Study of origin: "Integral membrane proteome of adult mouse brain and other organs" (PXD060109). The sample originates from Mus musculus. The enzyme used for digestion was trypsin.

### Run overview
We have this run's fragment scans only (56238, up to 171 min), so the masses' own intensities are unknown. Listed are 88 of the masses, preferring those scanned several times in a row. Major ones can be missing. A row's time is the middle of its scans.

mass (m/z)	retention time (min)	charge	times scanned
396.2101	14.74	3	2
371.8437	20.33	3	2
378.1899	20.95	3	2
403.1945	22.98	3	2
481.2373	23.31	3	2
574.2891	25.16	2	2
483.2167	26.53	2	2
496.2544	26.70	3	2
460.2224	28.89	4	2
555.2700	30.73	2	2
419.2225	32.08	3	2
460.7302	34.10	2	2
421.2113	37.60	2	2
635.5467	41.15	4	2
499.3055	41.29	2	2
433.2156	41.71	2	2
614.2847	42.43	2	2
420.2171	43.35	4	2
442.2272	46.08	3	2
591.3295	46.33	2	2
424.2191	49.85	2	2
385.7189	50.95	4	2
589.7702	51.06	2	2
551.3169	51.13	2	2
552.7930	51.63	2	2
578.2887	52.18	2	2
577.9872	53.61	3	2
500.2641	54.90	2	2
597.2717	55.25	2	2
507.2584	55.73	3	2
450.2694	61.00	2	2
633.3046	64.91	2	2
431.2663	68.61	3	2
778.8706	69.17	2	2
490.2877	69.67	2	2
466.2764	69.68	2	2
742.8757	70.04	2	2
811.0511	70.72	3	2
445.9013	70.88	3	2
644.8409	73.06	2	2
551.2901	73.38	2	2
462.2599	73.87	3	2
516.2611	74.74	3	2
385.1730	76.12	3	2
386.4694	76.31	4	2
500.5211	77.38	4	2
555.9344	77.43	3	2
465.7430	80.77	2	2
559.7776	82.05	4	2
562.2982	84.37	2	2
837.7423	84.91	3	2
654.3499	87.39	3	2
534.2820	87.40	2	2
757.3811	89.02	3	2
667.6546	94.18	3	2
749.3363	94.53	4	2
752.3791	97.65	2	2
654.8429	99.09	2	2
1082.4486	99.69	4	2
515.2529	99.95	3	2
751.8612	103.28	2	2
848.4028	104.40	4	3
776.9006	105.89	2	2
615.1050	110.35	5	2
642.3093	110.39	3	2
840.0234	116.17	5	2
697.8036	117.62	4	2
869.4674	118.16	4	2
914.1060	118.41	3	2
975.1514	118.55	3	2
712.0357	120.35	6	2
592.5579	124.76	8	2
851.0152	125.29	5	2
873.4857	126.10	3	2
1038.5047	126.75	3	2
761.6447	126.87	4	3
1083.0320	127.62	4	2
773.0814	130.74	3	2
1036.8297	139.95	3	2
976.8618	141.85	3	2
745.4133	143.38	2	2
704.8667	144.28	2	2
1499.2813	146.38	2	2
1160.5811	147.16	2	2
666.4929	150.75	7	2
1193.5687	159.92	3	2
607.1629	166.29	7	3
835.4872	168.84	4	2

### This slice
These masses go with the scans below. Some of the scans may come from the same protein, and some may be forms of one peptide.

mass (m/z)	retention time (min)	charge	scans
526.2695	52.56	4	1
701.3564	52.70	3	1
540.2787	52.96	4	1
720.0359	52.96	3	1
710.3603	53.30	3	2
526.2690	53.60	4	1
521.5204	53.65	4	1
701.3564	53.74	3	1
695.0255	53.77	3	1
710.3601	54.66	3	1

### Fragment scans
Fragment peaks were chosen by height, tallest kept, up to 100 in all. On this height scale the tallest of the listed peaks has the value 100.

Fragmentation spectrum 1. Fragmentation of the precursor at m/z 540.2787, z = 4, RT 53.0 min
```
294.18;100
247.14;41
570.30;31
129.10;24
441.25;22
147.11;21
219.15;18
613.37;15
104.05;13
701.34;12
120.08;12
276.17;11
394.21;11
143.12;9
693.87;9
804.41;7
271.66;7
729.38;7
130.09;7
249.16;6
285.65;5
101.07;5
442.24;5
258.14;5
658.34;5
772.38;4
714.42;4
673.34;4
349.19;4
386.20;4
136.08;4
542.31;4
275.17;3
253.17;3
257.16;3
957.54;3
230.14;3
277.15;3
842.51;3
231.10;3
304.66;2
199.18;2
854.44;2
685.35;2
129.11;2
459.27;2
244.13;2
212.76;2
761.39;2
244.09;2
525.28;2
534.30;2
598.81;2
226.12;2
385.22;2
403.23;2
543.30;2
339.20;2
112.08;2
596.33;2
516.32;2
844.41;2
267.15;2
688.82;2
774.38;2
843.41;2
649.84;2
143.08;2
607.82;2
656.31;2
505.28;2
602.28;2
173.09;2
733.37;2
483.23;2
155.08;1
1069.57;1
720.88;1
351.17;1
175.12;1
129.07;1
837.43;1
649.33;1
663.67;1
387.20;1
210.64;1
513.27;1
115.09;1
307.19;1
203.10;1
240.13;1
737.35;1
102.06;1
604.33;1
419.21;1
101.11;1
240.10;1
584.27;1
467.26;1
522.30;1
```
Peak assignments:
- y1+ +K, 147.11
- y2+ +Q, 275.17
- y3+ +Q, 403.23
- y4+ +L, 516.32
- y5+ +P, 613.37
- y5++, 307.19
- y6+ +T, 714.42
- y7+ +K, 842.51
- y8+ +D, 957.54
- y9++ +Q, 543.30
- y10++ +E, 607.82
- y11++ +T, 658.34
- y12++ +A, 693.87
- y13++ +A, 729.38
- b3+ +[+57.0215]-IRD, 442.24
- b4+ +Q, 570.30
- b4++, 285.65
- b5+ +M, 701.34
- b5++, 351.17
- b6+ +A, 772.38
- b7+ +A, 843.41
- y1-H2O+, 129.10
- y1-NH3+, 130.09
- y2-H2O+, 257.16
- y2-NH3+, 258.14
- y3-H2O+, 385.22
- y3-NH3+, 386.20
- y5-NH3+, 596.33
- y6-NH3++, 349.19
- y9-H2O++, 534.30
- y10-H2O++, 598.81
- y11-H2O++, 649.33
- y11-NH3++, 649.84
- y12-NH3++, 685.35
- y13-NH3++, 720.88
- a1+, 143.12
- a4+, 542.31
- a5+, 673.34
- internal AAT-H2O, 226.12
- internal AAT, 244.13
- internal PLQ, 339.20
- Q immonium, 101.07
- K immonium, 101.11
- E immonium, 102.06
- M immonium, 104.05
- R immonium, 129.11
- b7+ isotope, 844.41
Ranking:
#1 [+57.0215]-IRDQMAATEQDKTPLQQK | 0.45
#2 IRD[+57.0215]QMAATEQDKTPLQQK | 0.25
#3 anything else | 0.30
These differ only in where the modification sits.

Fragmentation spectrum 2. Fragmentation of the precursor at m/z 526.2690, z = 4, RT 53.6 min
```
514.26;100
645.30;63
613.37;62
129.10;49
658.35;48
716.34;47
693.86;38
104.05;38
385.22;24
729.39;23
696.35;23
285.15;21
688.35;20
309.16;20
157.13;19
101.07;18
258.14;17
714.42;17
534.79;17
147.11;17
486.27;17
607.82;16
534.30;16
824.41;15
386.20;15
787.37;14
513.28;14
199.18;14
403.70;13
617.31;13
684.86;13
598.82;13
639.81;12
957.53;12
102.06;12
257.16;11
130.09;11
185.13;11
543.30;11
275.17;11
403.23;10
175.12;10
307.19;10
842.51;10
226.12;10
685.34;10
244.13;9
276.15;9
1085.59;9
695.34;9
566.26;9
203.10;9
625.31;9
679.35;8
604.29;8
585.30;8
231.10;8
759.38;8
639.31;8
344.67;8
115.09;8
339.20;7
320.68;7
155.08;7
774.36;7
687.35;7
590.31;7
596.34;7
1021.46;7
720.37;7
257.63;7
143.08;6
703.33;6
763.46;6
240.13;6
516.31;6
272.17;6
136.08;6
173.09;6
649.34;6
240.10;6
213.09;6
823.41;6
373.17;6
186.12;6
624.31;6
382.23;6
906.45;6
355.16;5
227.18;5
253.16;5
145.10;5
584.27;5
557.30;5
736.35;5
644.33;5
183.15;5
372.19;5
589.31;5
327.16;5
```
Peak assignments:
- y1+ +K, 147.11
- y2+ +Q, 275.17
- y3+ +Q, 403.23
- y4+ +L, 516.31
- y5+ +P, 613.37
- y5++, 307.19
- y6+ +T, 714.42
- y7+ +K, 842.51
- y8+ +D, 957.53
- y9+ +Q, 1085.59
- y9++, 543.30
- y10++ +E, 607.82
- y11++ +T, 658.35
- y12++ +A, 693.86
- y13++ +A, 729.39
- b3+ +IRD, 385.22
- b4+ +Q[+0.9840], 514.26
- b4++, 257.63
- b5+ +M, 645.30
- b6+ +A, 716.34
- b7+ +A, 787.37
- y1-H2O+, 129.10
- y1-NH3+, 130.09
- y2-H2O+, 257.16
- y2-NH3+, 258.14
- y3-NH3+, 386.20
- y5-NH3+, 596.34
- y9-H2O++, 534.30
- y9-NH3++, 534.79
- y10-H2O++, 598.82
- y11-H2O++, 649.34
- y12-H2O++, 684.86
- y12-NH3++, 685.34
- y13-H2O++, 720.37
- b2-NH3+, 253.16
- b13-H2O++, 736.35
- a4+, 486.27
- a5+, 617.31
- a6+, 688.35
- a7+, 759.38
- internal AA-CO, 115.09
- internal AA, 143.08
- internal AT-CO, 145.10
- internal AT-H2O, 155.08
- internal AT, 173.09
- internal TE-CO, 203.10
- internal TE-H2O, 213.09
- internal TE, 231.10
- internal DK, 244.13
- internal PLQ, 339.20
- internal QDK, 372.19
- internal AATE, 373.17
- Q immonium, 101.07
- E immonium, 102.06
- M immonium, 104.05
Ranking:
#1 IRDQ[+0.9840]MAATEQDKTPLQQK | 0.98

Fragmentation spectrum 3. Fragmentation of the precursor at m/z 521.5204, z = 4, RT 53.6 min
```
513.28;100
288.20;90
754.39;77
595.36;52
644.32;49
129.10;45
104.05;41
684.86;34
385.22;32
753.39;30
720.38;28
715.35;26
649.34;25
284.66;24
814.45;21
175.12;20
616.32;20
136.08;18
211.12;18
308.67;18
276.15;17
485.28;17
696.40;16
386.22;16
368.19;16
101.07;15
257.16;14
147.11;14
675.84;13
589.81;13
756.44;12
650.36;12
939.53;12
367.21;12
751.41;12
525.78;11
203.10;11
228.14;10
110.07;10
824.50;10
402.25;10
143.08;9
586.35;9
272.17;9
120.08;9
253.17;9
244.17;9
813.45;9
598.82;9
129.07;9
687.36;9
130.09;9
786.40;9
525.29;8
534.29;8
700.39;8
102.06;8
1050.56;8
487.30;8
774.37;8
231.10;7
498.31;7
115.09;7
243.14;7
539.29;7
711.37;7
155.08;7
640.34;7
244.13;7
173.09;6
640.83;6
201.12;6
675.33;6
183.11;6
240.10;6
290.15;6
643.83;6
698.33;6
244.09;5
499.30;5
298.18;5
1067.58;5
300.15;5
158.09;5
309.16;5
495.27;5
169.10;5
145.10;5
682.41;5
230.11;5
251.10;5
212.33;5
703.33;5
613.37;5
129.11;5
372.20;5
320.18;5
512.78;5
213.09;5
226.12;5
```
Peak assignments: no ion series assigned
Ranking: none found

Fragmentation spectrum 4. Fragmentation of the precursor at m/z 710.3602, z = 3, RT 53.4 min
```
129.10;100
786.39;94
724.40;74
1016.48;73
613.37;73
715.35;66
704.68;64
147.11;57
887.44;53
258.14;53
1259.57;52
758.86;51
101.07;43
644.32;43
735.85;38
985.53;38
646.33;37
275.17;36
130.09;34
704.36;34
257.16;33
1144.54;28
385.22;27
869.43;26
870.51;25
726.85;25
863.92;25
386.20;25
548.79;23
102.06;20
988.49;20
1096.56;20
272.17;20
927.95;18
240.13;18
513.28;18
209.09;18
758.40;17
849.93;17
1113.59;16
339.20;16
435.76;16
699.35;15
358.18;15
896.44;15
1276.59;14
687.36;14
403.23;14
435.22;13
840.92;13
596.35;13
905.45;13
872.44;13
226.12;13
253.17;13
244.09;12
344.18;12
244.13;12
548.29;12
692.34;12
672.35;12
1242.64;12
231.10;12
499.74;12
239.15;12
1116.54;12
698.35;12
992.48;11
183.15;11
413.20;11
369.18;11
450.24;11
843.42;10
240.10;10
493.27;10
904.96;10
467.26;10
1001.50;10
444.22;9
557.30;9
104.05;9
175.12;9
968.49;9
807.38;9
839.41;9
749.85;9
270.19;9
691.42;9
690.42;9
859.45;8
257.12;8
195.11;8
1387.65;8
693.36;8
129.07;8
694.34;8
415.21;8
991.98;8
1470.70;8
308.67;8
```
Relative to scan 2, this peptide measures about 27.01 Da heavier. Recurring here: that scan's b3+, y1+, y2+, y3+ and y5+.
Peak assignments:
- y1+ +K, 147.11
- y2+ +Q, 275.17
- y3+ +Q, 403.23
- y5+ +PL, 613.37
- y7+ +KT[+27.9949], 870.51
- y8+ +D, 985.53
- y8++, 493.27
- y9+ +Q, 1113.59
- y9++, 557.30
- y10+ +E, 1242.64
- y11++ +T, 672.35
- b2+ +IR, 270.19
- b3+ +D, 385.22
- b4+ +Q, 513.28
- b5+ +M, 644.32
- b6+ +A, 715.35
- b6++, 358.18
- b7+ +A, 786.39
- b8+ +T, 887.44
- b8++, 444.22
- b9+ +E, 1016.48
- b10+ +Q, 1144.54
- b11+ +D, 1259.57
- b12+ +K, 1387.65
- b12++, 694.34
- b13++ +T[+27.9949], 758.86
- b14++ +P, 807.38
- b15++ +L, 863.92
- b16++ +Q, 927.95
- b17++ +Q, 991.98
- y1-H2O+, 129.10
- y1-NH3+, 130.09
- y2-H2O+, 257.16
- y2-NH3+, 258.14
- y3-NH3+, 386.20
- y6-H2O+, 724.40
- y9-NH3+, 1096.56
- y9-H2O++, 548.29
- y9-NH3++, 548.79
- y12-NH3++, 699.35
- b2-NH3+, 253.17
- b8-H2O+, 869.43
- b8-H2O++, 435.22
- b9-H2O++, 499.74
- b13-H2O++, 749.85
- a6+, 687.36
- a7+, 758.40
- a8+, 859.45
- a9+, 988.49
- a10+, 1116.54
- parent-H2O+++, 704.36
- parent-NH3+++, 704.68
- internal TE, 231.10
- internal DQ, 244.09
- internal DK, 244.13
- internal QQ, 257.12
- internal PLQ, 339.20
- internal PLQQ, 467.26
- Q immonium, 101.07
- E immonium, 102.06
- M immonium, 104.05
- b17++ isotope, 992.48
Ranking:
#1 IRDQMAATEQDKT[+27.9949]PLQQK | 0.90

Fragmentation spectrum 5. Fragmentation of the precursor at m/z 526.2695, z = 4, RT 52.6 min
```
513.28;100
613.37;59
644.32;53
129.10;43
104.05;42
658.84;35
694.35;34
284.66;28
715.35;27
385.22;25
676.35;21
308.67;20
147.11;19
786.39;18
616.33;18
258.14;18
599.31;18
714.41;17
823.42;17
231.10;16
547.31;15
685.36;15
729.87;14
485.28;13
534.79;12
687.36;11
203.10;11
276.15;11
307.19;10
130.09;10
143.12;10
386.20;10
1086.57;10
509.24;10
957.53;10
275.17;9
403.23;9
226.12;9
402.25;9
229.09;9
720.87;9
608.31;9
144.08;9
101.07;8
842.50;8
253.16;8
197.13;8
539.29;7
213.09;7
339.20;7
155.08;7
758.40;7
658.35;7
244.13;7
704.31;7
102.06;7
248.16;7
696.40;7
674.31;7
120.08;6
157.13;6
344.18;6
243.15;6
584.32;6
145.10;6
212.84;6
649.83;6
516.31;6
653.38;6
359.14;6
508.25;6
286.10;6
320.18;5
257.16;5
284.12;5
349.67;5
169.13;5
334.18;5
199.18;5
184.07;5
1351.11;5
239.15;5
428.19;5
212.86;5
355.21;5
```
The same precursor as scan 2. A modification may sit on another residue here, which would move the fragments between the two sites. Shared peaks include scan 2's y2+, y3+, y4+, y5+, y5++, y6+, y7+ and y8+.
Peak assignments:
- y1+ +K, 147.11
- y2+ +Q, 275.17
- y3+ +Q, 403.23
- y4+ +L, 516.31
- y5+ +P, 613.37
- y5++, 307.19
- y6+ +T, 714.41
- y7+ +K, 842.50
- y8+ +D, 957.53
- y9+ +Q[+0.9840], 1086.57
- y10++ +E, 608.31
- y11++ +T, 658.84
- y12++ +A, 694.35
- y13++ +A, 729.87
- b3+ +IRD, 385.22
- b4+ +Q, 513.28
- b5+ +M, 644.32
- b6+ +A, 715.35
- b7+ +A, 786.39
- y1-H2O+, 129.10
- y1-NH3+, 130.09
- y2-H2O+, 257.16
- y2-NH3+, 258.14
- y3-NH3+, 386.20
- y6-H2O+, 696.40
- y9-H2O++, 534.79
- y10-H2O++, 599.31
- y11-H2O++, 649.83
- y12-H2O++, 685.36
- y13-H2O++, 720.87
- b2-NH3+, 253.16
- b6-NH3++, 349.67
- a4+, 485.28
- a5+, 616.33
- a6+, 687.36
- a7+, 758.40
- internal TE-CO, 203.10
- internal TE-H2O, 213.09
- internal TE, 231.10
- internal DK, 244.13
- internal PLQ, 339.20
- Q immonium, 101.07
- E immonium, 102.06
- M immonium, 104.05
Ranking:
#1 IRDQMAATEQ[+0.9840]DKTPLQQK | 0.95

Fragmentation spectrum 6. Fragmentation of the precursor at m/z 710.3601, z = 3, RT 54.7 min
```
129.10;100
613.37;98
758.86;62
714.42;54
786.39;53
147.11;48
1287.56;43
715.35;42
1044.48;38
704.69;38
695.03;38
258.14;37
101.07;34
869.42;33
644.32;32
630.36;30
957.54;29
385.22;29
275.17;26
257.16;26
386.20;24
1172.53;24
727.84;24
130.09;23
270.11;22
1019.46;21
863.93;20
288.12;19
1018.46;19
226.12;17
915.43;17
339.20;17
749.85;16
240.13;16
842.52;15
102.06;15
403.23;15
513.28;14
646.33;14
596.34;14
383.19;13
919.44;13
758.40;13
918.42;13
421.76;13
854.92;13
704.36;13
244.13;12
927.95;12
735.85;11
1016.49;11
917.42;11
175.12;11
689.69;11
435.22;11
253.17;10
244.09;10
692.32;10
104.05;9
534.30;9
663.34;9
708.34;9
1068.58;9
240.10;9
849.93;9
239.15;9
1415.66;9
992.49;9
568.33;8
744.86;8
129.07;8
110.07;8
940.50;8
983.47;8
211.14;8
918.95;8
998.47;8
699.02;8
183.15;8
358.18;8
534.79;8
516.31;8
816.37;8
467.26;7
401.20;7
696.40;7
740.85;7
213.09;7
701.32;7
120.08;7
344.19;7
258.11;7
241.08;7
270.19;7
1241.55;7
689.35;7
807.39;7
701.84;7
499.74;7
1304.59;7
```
Same precursor as scan 4. A modification may sit on another residue here, which would move the fragments between the two sites. Shared peaks include scan 4's b13++, b14++, b15++, b16++, y1+, y2+, y3+ and y5+.
Peak assignments:
- y1+ +K, 147.11
- y2+ +Q, 275.17
- y3+ +Q, 403.23
- y4+ +L, 516.31
- y5+ +P, 613.37
- y6+ +T, 714.42
- y7++ +K, 421.76
- y8+ +D, 957.54
- b2+ +IR, 270.19
- b3+ +D, 385.22
- b4+ +Q, 513.28
- b5+ +M, 644.32
- b6+ +A, 715.35
- b6++, 358.18
- b7+ +A, 786.39
- b8+ +T[+27.9949], 915.43
- b9+ +E, 1044.48
- b10+ +Q, 1172.53
- b11+ +D, 1287.56
- b12+ +K, 1415.66
- b12++, 708.34
- b13++ +T, 758.86
- b14++ +P, 807.39
- b15++ +L, 863.93
- b16++ +Q, 927.95
- y1-H2O+, 129.10
- y1-NH3+, 130.09
- y2-H2O+, 257.16
- y2-NH3+, 258.14
- y3-NH3+, 386.20
- y5-NH3+, 596.34
- y6-H2O+, 696.40
- y8-NH3+, 940.50
- y9-NH3+, 1068.58
- y9-H2O++, 534.30
- y9-NH3++, 534.79
- y11-H2O++, 663.34
- b2-NH3+, 253.17
- b13-H2O++, 749.85
- b15-H2O++, 854.92
- b16-H2O++, 918.95
- b16-NH3++, 919.44
- b17-NH3++, 983.47
- a7+, 758.40
- a9+, 1016.49
- parent-H2O+++, 704.36
- parent-NH3+++, 704.69
- internal PL-CO, 183.15
- internal PL, 211.14
- internal EQ-H2O, 240.10
- internal DQ, 244.09
- internal DK, 244.13
- internal EQ, 258.11
- internal PLQ, 339.20
- internal PLQQ, 467.26
- Q immonium, 101.07
- E immonium, 102.06
- M immonium, 104.05
Ranking:
#1 IRDQMAAT[+27.9949]EQDKTPLQQK | 0.90

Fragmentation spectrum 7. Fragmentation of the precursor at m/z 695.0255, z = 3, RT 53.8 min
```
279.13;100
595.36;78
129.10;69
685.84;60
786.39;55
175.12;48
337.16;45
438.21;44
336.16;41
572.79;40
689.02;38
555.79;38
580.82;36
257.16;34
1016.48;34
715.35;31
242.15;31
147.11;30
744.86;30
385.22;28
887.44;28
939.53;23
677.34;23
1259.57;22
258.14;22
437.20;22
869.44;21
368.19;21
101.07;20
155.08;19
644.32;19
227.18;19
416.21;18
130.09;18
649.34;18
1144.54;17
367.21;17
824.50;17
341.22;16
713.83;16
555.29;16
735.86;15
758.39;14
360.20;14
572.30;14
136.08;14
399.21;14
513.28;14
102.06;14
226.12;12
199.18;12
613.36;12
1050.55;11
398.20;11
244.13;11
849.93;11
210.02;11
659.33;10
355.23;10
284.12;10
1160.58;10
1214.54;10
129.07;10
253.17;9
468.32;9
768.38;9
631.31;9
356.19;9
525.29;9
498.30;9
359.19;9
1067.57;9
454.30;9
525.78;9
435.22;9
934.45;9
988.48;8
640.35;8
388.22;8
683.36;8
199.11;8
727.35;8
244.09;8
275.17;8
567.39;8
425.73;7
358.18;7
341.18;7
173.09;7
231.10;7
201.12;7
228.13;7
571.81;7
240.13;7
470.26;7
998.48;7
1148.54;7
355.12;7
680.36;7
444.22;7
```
Peak assignments: no ion series assigned
Ranking: no reliable match

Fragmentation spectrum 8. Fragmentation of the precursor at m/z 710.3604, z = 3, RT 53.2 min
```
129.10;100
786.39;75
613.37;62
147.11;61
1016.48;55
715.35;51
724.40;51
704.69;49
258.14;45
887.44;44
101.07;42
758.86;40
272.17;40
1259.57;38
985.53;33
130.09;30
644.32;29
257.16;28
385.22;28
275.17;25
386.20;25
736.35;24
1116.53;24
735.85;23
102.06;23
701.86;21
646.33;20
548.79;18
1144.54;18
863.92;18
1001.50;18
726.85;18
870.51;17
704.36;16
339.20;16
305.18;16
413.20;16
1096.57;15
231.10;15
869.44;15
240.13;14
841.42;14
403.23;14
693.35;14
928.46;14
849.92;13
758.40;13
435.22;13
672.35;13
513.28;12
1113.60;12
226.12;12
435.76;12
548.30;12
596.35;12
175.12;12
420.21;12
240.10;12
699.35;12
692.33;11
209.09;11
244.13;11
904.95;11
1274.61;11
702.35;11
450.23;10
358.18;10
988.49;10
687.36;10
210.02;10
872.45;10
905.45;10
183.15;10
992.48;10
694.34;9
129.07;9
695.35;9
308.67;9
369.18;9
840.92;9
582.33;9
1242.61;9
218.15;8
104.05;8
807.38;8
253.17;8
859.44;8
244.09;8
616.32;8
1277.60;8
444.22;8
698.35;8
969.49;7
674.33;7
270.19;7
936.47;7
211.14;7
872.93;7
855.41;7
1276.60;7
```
Same precursor as scan 4 and at about the same time. Shared peaks include scan 4's y1+, y2+, y3+, y5+, y7+, y8+, y9+ and y11++.
Peak assignments:
- y1+ +K, 147.11
- y2+ +Q, 275.17
- y3+ +Q, 403.23
- y5+ +PL, 613.37
- y7+ +KT[+27.9949], 870.51
- y7++, 435.76
- y8+ +D, 985.53
- y9+ +Q, 1113.60
- y11++ +TE, 672.35
- y15++, 872.93
- b2+ +IR, 270.19
- b3+ +D, 385.22
- b4+ +Q, 513.28
- b5+ +M, 644.32
- b6+ +A, 715.35
- b6++, 358.18
- b7+ +A, 786.39
- b8+ +T, 887.44
- b8++, 444.22
- b9+ +E, 1016.48
- b10+ +Q, 1144.54
- b11+ +D, 1259.57
- b12++ +K, 694.34
- b13++ +T[+27.9949], 758.86
- b14++ +P, 807.38
- b15++ +L, 863.92
- y1-H2O+, 129.10
- y1-NH3+, 130.09
- y2-H2O+, 257.16
- y2-NH3+, 258.14
- y3-NH3+, 386.20
- y6-H2O+, 724.40
- y9-NH3+, 1096.57
- y9-H2O++, 548.30
- y9-NH3++, 548.79
- y12-NH3++, 699.35
- b2-NH3+, 253.17
- b8-H2O+, 869.44
- b8-H2O++, 435.22
- b15-NH3++, 855.41
- a5+, 616.32
- a6+, 687.36
- a7+, 758.40
- a8+, 859.44
- a9+, 988.49
- parent-H2O+++, 704.36
- parent-NH3+++, 704.69
- internal PL-CO, 183.15
- internal PL, 211.14
- internal TE, 231.10
- internal DQ, 244.09
- internal DK, 244.13
- internal PLQ, 339.20
- Q immonium, 101.07
- E immonium, 102.06
- M immonium, 104.05
Ranking:
#1 IRDQMAATEQDKT[+27.9949]PLQQK | 0.90

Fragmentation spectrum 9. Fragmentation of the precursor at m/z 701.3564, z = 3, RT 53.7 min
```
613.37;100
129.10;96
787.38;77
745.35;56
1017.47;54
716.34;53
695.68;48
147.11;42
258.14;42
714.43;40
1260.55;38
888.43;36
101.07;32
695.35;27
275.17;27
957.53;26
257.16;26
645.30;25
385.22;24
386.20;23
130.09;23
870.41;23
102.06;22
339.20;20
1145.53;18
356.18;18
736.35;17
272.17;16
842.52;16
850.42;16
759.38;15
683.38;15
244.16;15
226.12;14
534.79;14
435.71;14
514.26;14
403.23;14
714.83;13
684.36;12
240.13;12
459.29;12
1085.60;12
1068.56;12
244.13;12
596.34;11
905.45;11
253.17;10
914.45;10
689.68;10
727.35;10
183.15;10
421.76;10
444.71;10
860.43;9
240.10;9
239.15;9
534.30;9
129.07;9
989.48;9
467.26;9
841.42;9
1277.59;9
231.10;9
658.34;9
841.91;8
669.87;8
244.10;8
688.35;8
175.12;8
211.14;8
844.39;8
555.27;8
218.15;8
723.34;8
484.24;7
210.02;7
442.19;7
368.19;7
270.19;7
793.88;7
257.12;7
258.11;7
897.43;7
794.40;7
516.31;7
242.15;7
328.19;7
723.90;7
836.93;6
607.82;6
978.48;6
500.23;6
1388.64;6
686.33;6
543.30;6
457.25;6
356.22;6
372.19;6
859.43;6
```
The same neutral mass as scan 2, in a different charge state and at about the same time. The peaks in common include scan 2's y4+, y5+, y7+, y8+, y9+, y9++, y10++ and y11++.
Peak assignments:
- y1+ +K, 147.11
- y2+ +Q, 275.17
- y3+ +Q, 403.23
- y4+ +L, 516.31
- y5+ +P, 613.37
- y7+ +KT, 842.52
- y7++, 421.76
- y8+ +D, 957.53
- y9+ +Q, 1085.60
- y9++, 543.30
- y10++ +E, 607.82
- y11++ +T, 658.34
- y15++, 859.43
- b2+ +IR, 270.19
- b3+ +D, 385.22
- b4+ +Q[+0.9840], 514.26
- b5+ +M, 645.30
- b6+ +A, 716.34
- b7+ +A, 787.38
- b8+ +T, 888.43
- b8++, 444.71
- b9+ +E, 1017.47
- b10+ +Q, 1145.53
- b11+ +D, 1260.55
- b12+ +K, 1388.64
- b13++ +T, 745.35
- b14++ +P, 793.88
- b15++ +L, 850.42
- b16++ +Q, 914.45
- b17++ +Q, 978.48
- y1-H2O+, 129.10
- y1-NH3+, 130.09
- y2-H2O+, 257.16
- y2-NH3+, 258.14
- y3-NH3+, 386.20
- y5-NH3+, 596.34
- y9-NH3+, 1068.56
- y9-H2O++, 534.30
- y9-NH3++, 534.79
- b2-NH3+, 253.17
- b3-NH3+, 368.19
- b8-H2O+, 870.41
- b8-H2O++, 435.71
- b9-H2O++, 500.23
- b13-H2O++, 736.35
- b15-H2O++, 841.42
- b15-NH3++, 841.91
- b16-H2O++, 905.45
- a6+, 688.35
- a7+, 759.38
- a8+, 860.43
- parent-H2O+++, 695.35
- parent-NH3+++, 695.68
- internal PL-CO, 183.15
- internal PL, 211.14
- internal TE, 231.10
- internal EQ-H2O, 240.10
- internal LQ, 242.15
- internal QD, 244.10
- internal DK, 244.13
- internal QQ, 257.12
- internal EQ, 258.11
- internal PLQ, 339.20
- internal QDK, 372.19
- internal PLQQ, 467.26
- Q immonium, 101.07
- E immonium, 102.06
Ranking:
#1 IRDQ[+0.9840]MAATEQDKTPLQQK | 0.99

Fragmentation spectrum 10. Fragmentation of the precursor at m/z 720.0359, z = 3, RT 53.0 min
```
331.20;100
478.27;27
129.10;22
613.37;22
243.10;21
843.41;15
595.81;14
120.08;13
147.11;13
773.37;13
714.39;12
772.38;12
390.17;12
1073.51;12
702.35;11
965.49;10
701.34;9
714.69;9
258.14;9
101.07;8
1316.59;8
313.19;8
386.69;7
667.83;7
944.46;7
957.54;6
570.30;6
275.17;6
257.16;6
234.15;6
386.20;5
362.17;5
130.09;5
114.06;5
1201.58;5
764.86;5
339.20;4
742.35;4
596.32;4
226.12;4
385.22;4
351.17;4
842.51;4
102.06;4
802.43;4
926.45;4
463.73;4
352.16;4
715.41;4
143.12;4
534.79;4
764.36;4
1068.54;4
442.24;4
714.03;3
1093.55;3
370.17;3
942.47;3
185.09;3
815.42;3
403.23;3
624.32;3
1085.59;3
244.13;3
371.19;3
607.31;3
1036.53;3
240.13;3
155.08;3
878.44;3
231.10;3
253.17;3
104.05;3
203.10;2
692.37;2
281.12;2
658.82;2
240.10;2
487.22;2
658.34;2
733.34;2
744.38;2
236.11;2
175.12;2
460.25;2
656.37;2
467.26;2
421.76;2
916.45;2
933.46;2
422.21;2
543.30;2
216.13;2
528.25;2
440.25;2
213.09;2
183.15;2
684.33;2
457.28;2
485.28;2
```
Peak assignments:
- y1+ +K, 147.11
- y2+ +Q, 275.17
- y3+ +Q, 403.23
- y5+ +PL, 613.37
- y7+ +KT, 842.51
- y7++, 421.76
- y8+ +D, 957.54
- y9+ +Q, 1085.59
- y9++, 543.30
- y11++ +TE, 658.34
- y16++, 916.45
- b3+ +[+57.0215]-IRD, 442.24
- b4+ +Q, 570.30
- b5+ +M, 701.34
- b5++, 351.17
- b6+ +A, 772.38
- b6++, 386.69
- b7+ +A, 843.41
- b7++, 422.21
- b8+ +T, 944.46
- b9+ +E, 1073.51
- b10+ +Q, 1201.58
- b11+ +D, 1316.59
- b13++ +KT, 773.37
- b15++ +PL, 878.44
- b16++ +Q, 942.47
- y1-H2O+, 129.10
- y1-NH3+, 130.09
- y2-H2O+, 257.16
- y2-NH3+, 258.14
- y3-H2O+, 385.22
- y3-NH3+, 386.20
- y9-NH3++, 534.79
- b8-H2O+, 926.45
- b8-H2O++, 463.73
- b9-H2O++, 528.25
- b13-H2O++, 764.36
- b13-NH3++, 764.86
- b16-H2O++, 933.46
- a1+, 143.12
- a6+, 744.38
- a7+, 815.42
- parent-H2O+++, 714.03
- internal AAT-H2O, 226.12
- internal AAT, 244.13
- internal PLQ, 339.20
- internal TPLQ, 440.25
- internal PLQQ, 467.26
- Q immonium, 101.07
- E immonium, 102.06
- M immonium, 104.05
Ranking:
#1 [+57.0215]-IRDQMAATEQDKTPLQQK | 0.35
#2 IRD[+57.0215]QMAATEQDKTPLQQK | 0.35
#3 anything else | 0.30
These differ only in where the modification sits.

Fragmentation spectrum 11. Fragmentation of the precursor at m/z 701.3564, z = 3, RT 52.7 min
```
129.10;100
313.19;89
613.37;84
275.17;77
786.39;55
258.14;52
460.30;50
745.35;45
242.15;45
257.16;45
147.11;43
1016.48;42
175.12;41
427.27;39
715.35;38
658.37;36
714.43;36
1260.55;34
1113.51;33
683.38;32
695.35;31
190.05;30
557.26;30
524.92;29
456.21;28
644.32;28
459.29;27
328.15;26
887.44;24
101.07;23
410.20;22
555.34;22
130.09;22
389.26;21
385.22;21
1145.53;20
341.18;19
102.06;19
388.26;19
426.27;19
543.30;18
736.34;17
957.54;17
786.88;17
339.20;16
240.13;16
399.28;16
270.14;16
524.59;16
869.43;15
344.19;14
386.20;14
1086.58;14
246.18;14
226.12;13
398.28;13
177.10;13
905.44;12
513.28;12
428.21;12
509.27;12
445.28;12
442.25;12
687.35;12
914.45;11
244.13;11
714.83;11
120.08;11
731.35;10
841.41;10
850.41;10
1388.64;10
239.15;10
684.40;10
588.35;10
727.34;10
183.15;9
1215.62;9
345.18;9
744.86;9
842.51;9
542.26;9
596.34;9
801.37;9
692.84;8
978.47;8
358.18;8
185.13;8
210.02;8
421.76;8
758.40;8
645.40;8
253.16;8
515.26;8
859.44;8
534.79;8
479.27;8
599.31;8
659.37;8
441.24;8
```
Same precursor as scan 9. A modification may sit on another residue here, which would move the fragments between the two sites. The peaks in common include scan 9's b17++, y1+, y2+, y5+, y7+, y7++, y8+ and y15++.
Peak assignments:
- y1+ +K, 147.11
- y2+ +Q, 275.17
- y5+ +PLQ, 613.37
- y7+ +KT, 842.51
- y7++, 421.76
- y8+ +D, 957.54
- y8++, 479.27
- y9+ +Q[+0.9840], 1086.58
- y10+ +E, 1215.62
- y15++, 859.44
- b3+ +IRD, 385.22
- b4+ +Q, 513.28
- b5+ +M, 644.32
- b6+ +A, 715.35
- b6++, 358.18
- b7+ +A, 786.39
- b8+ +T, 887.44
- b9+ +E, 1016.48
- b10+ +Q[+0.9840], 1145.53
- b11+ +D, 1260.55
- b12+ +K, 1388.64
- b13++ +T, 745.35
- b15++ +PL, 850.41
- b16++ +Q, 914.45
- b17++ +Q, 978.47
- y1-H2O+, 129.10
- y1-NH3+, 130.09
- y2-H2O+, 257.16
- y2-NH3+, 258.14
- y3-NH3+, 386.20
- y5-NH3+, 596.34
- y9-H2O++, 534.79
- y10-H2O++, 599.31
- y14-NH3++, 786.88
- b2-NH3+, 253.16
- b8-H2O+, 869.43
- b13-H2O++, 736.34
- b15-H2O++, 841.41
- b16-H2O++, 905.44
- a7+, 758.40
- parent-H2O+++, 695.35
- internal LQ, 242.15
- internal DK, 244.13
- internal PLQ, 339.20
- internal DKT, 345.18
- Q immonium, 101.07
- E immonium, 102.06
Ranking:
#1 IRDQMAATEQ[+0.9840]DKTPLQQK | 0.99

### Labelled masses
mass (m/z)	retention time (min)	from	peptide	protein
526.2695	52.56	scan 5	IRDQMAATEQ[+0.9840]DKTPLQQK	Atp2a1
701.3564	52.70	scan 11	IRDQMAATEQ[+0.9840]DKTPLQQK	Atp2a1
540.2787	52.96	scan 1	[+57.0215]-IRDQMAATEQDKTPLQQK (only a guess)	Atp2a1, if the peptide is right
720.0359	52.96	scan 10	[+57.0215]-IRDQMAATEQDKTPLQQK (only a guess)	Atp2a1, if the peptide is right
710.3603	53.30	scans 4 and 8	IRDQMAATEQDKT[+27.9949]PLQQK	Atp2a1
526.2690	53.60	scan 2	IRDQ[+0.9840]MAATEQDKTPLQQK	Atp2a1
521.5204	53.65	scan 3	no label	-
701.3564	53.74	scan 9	IRDQ[+0.9840]MAATEQDKTPLQQK	Atp2a1
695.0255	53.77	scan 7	no label	-
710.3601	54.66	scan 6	IRDQMAAT[+27.9949]EQDKTPLQQK	Atp2a1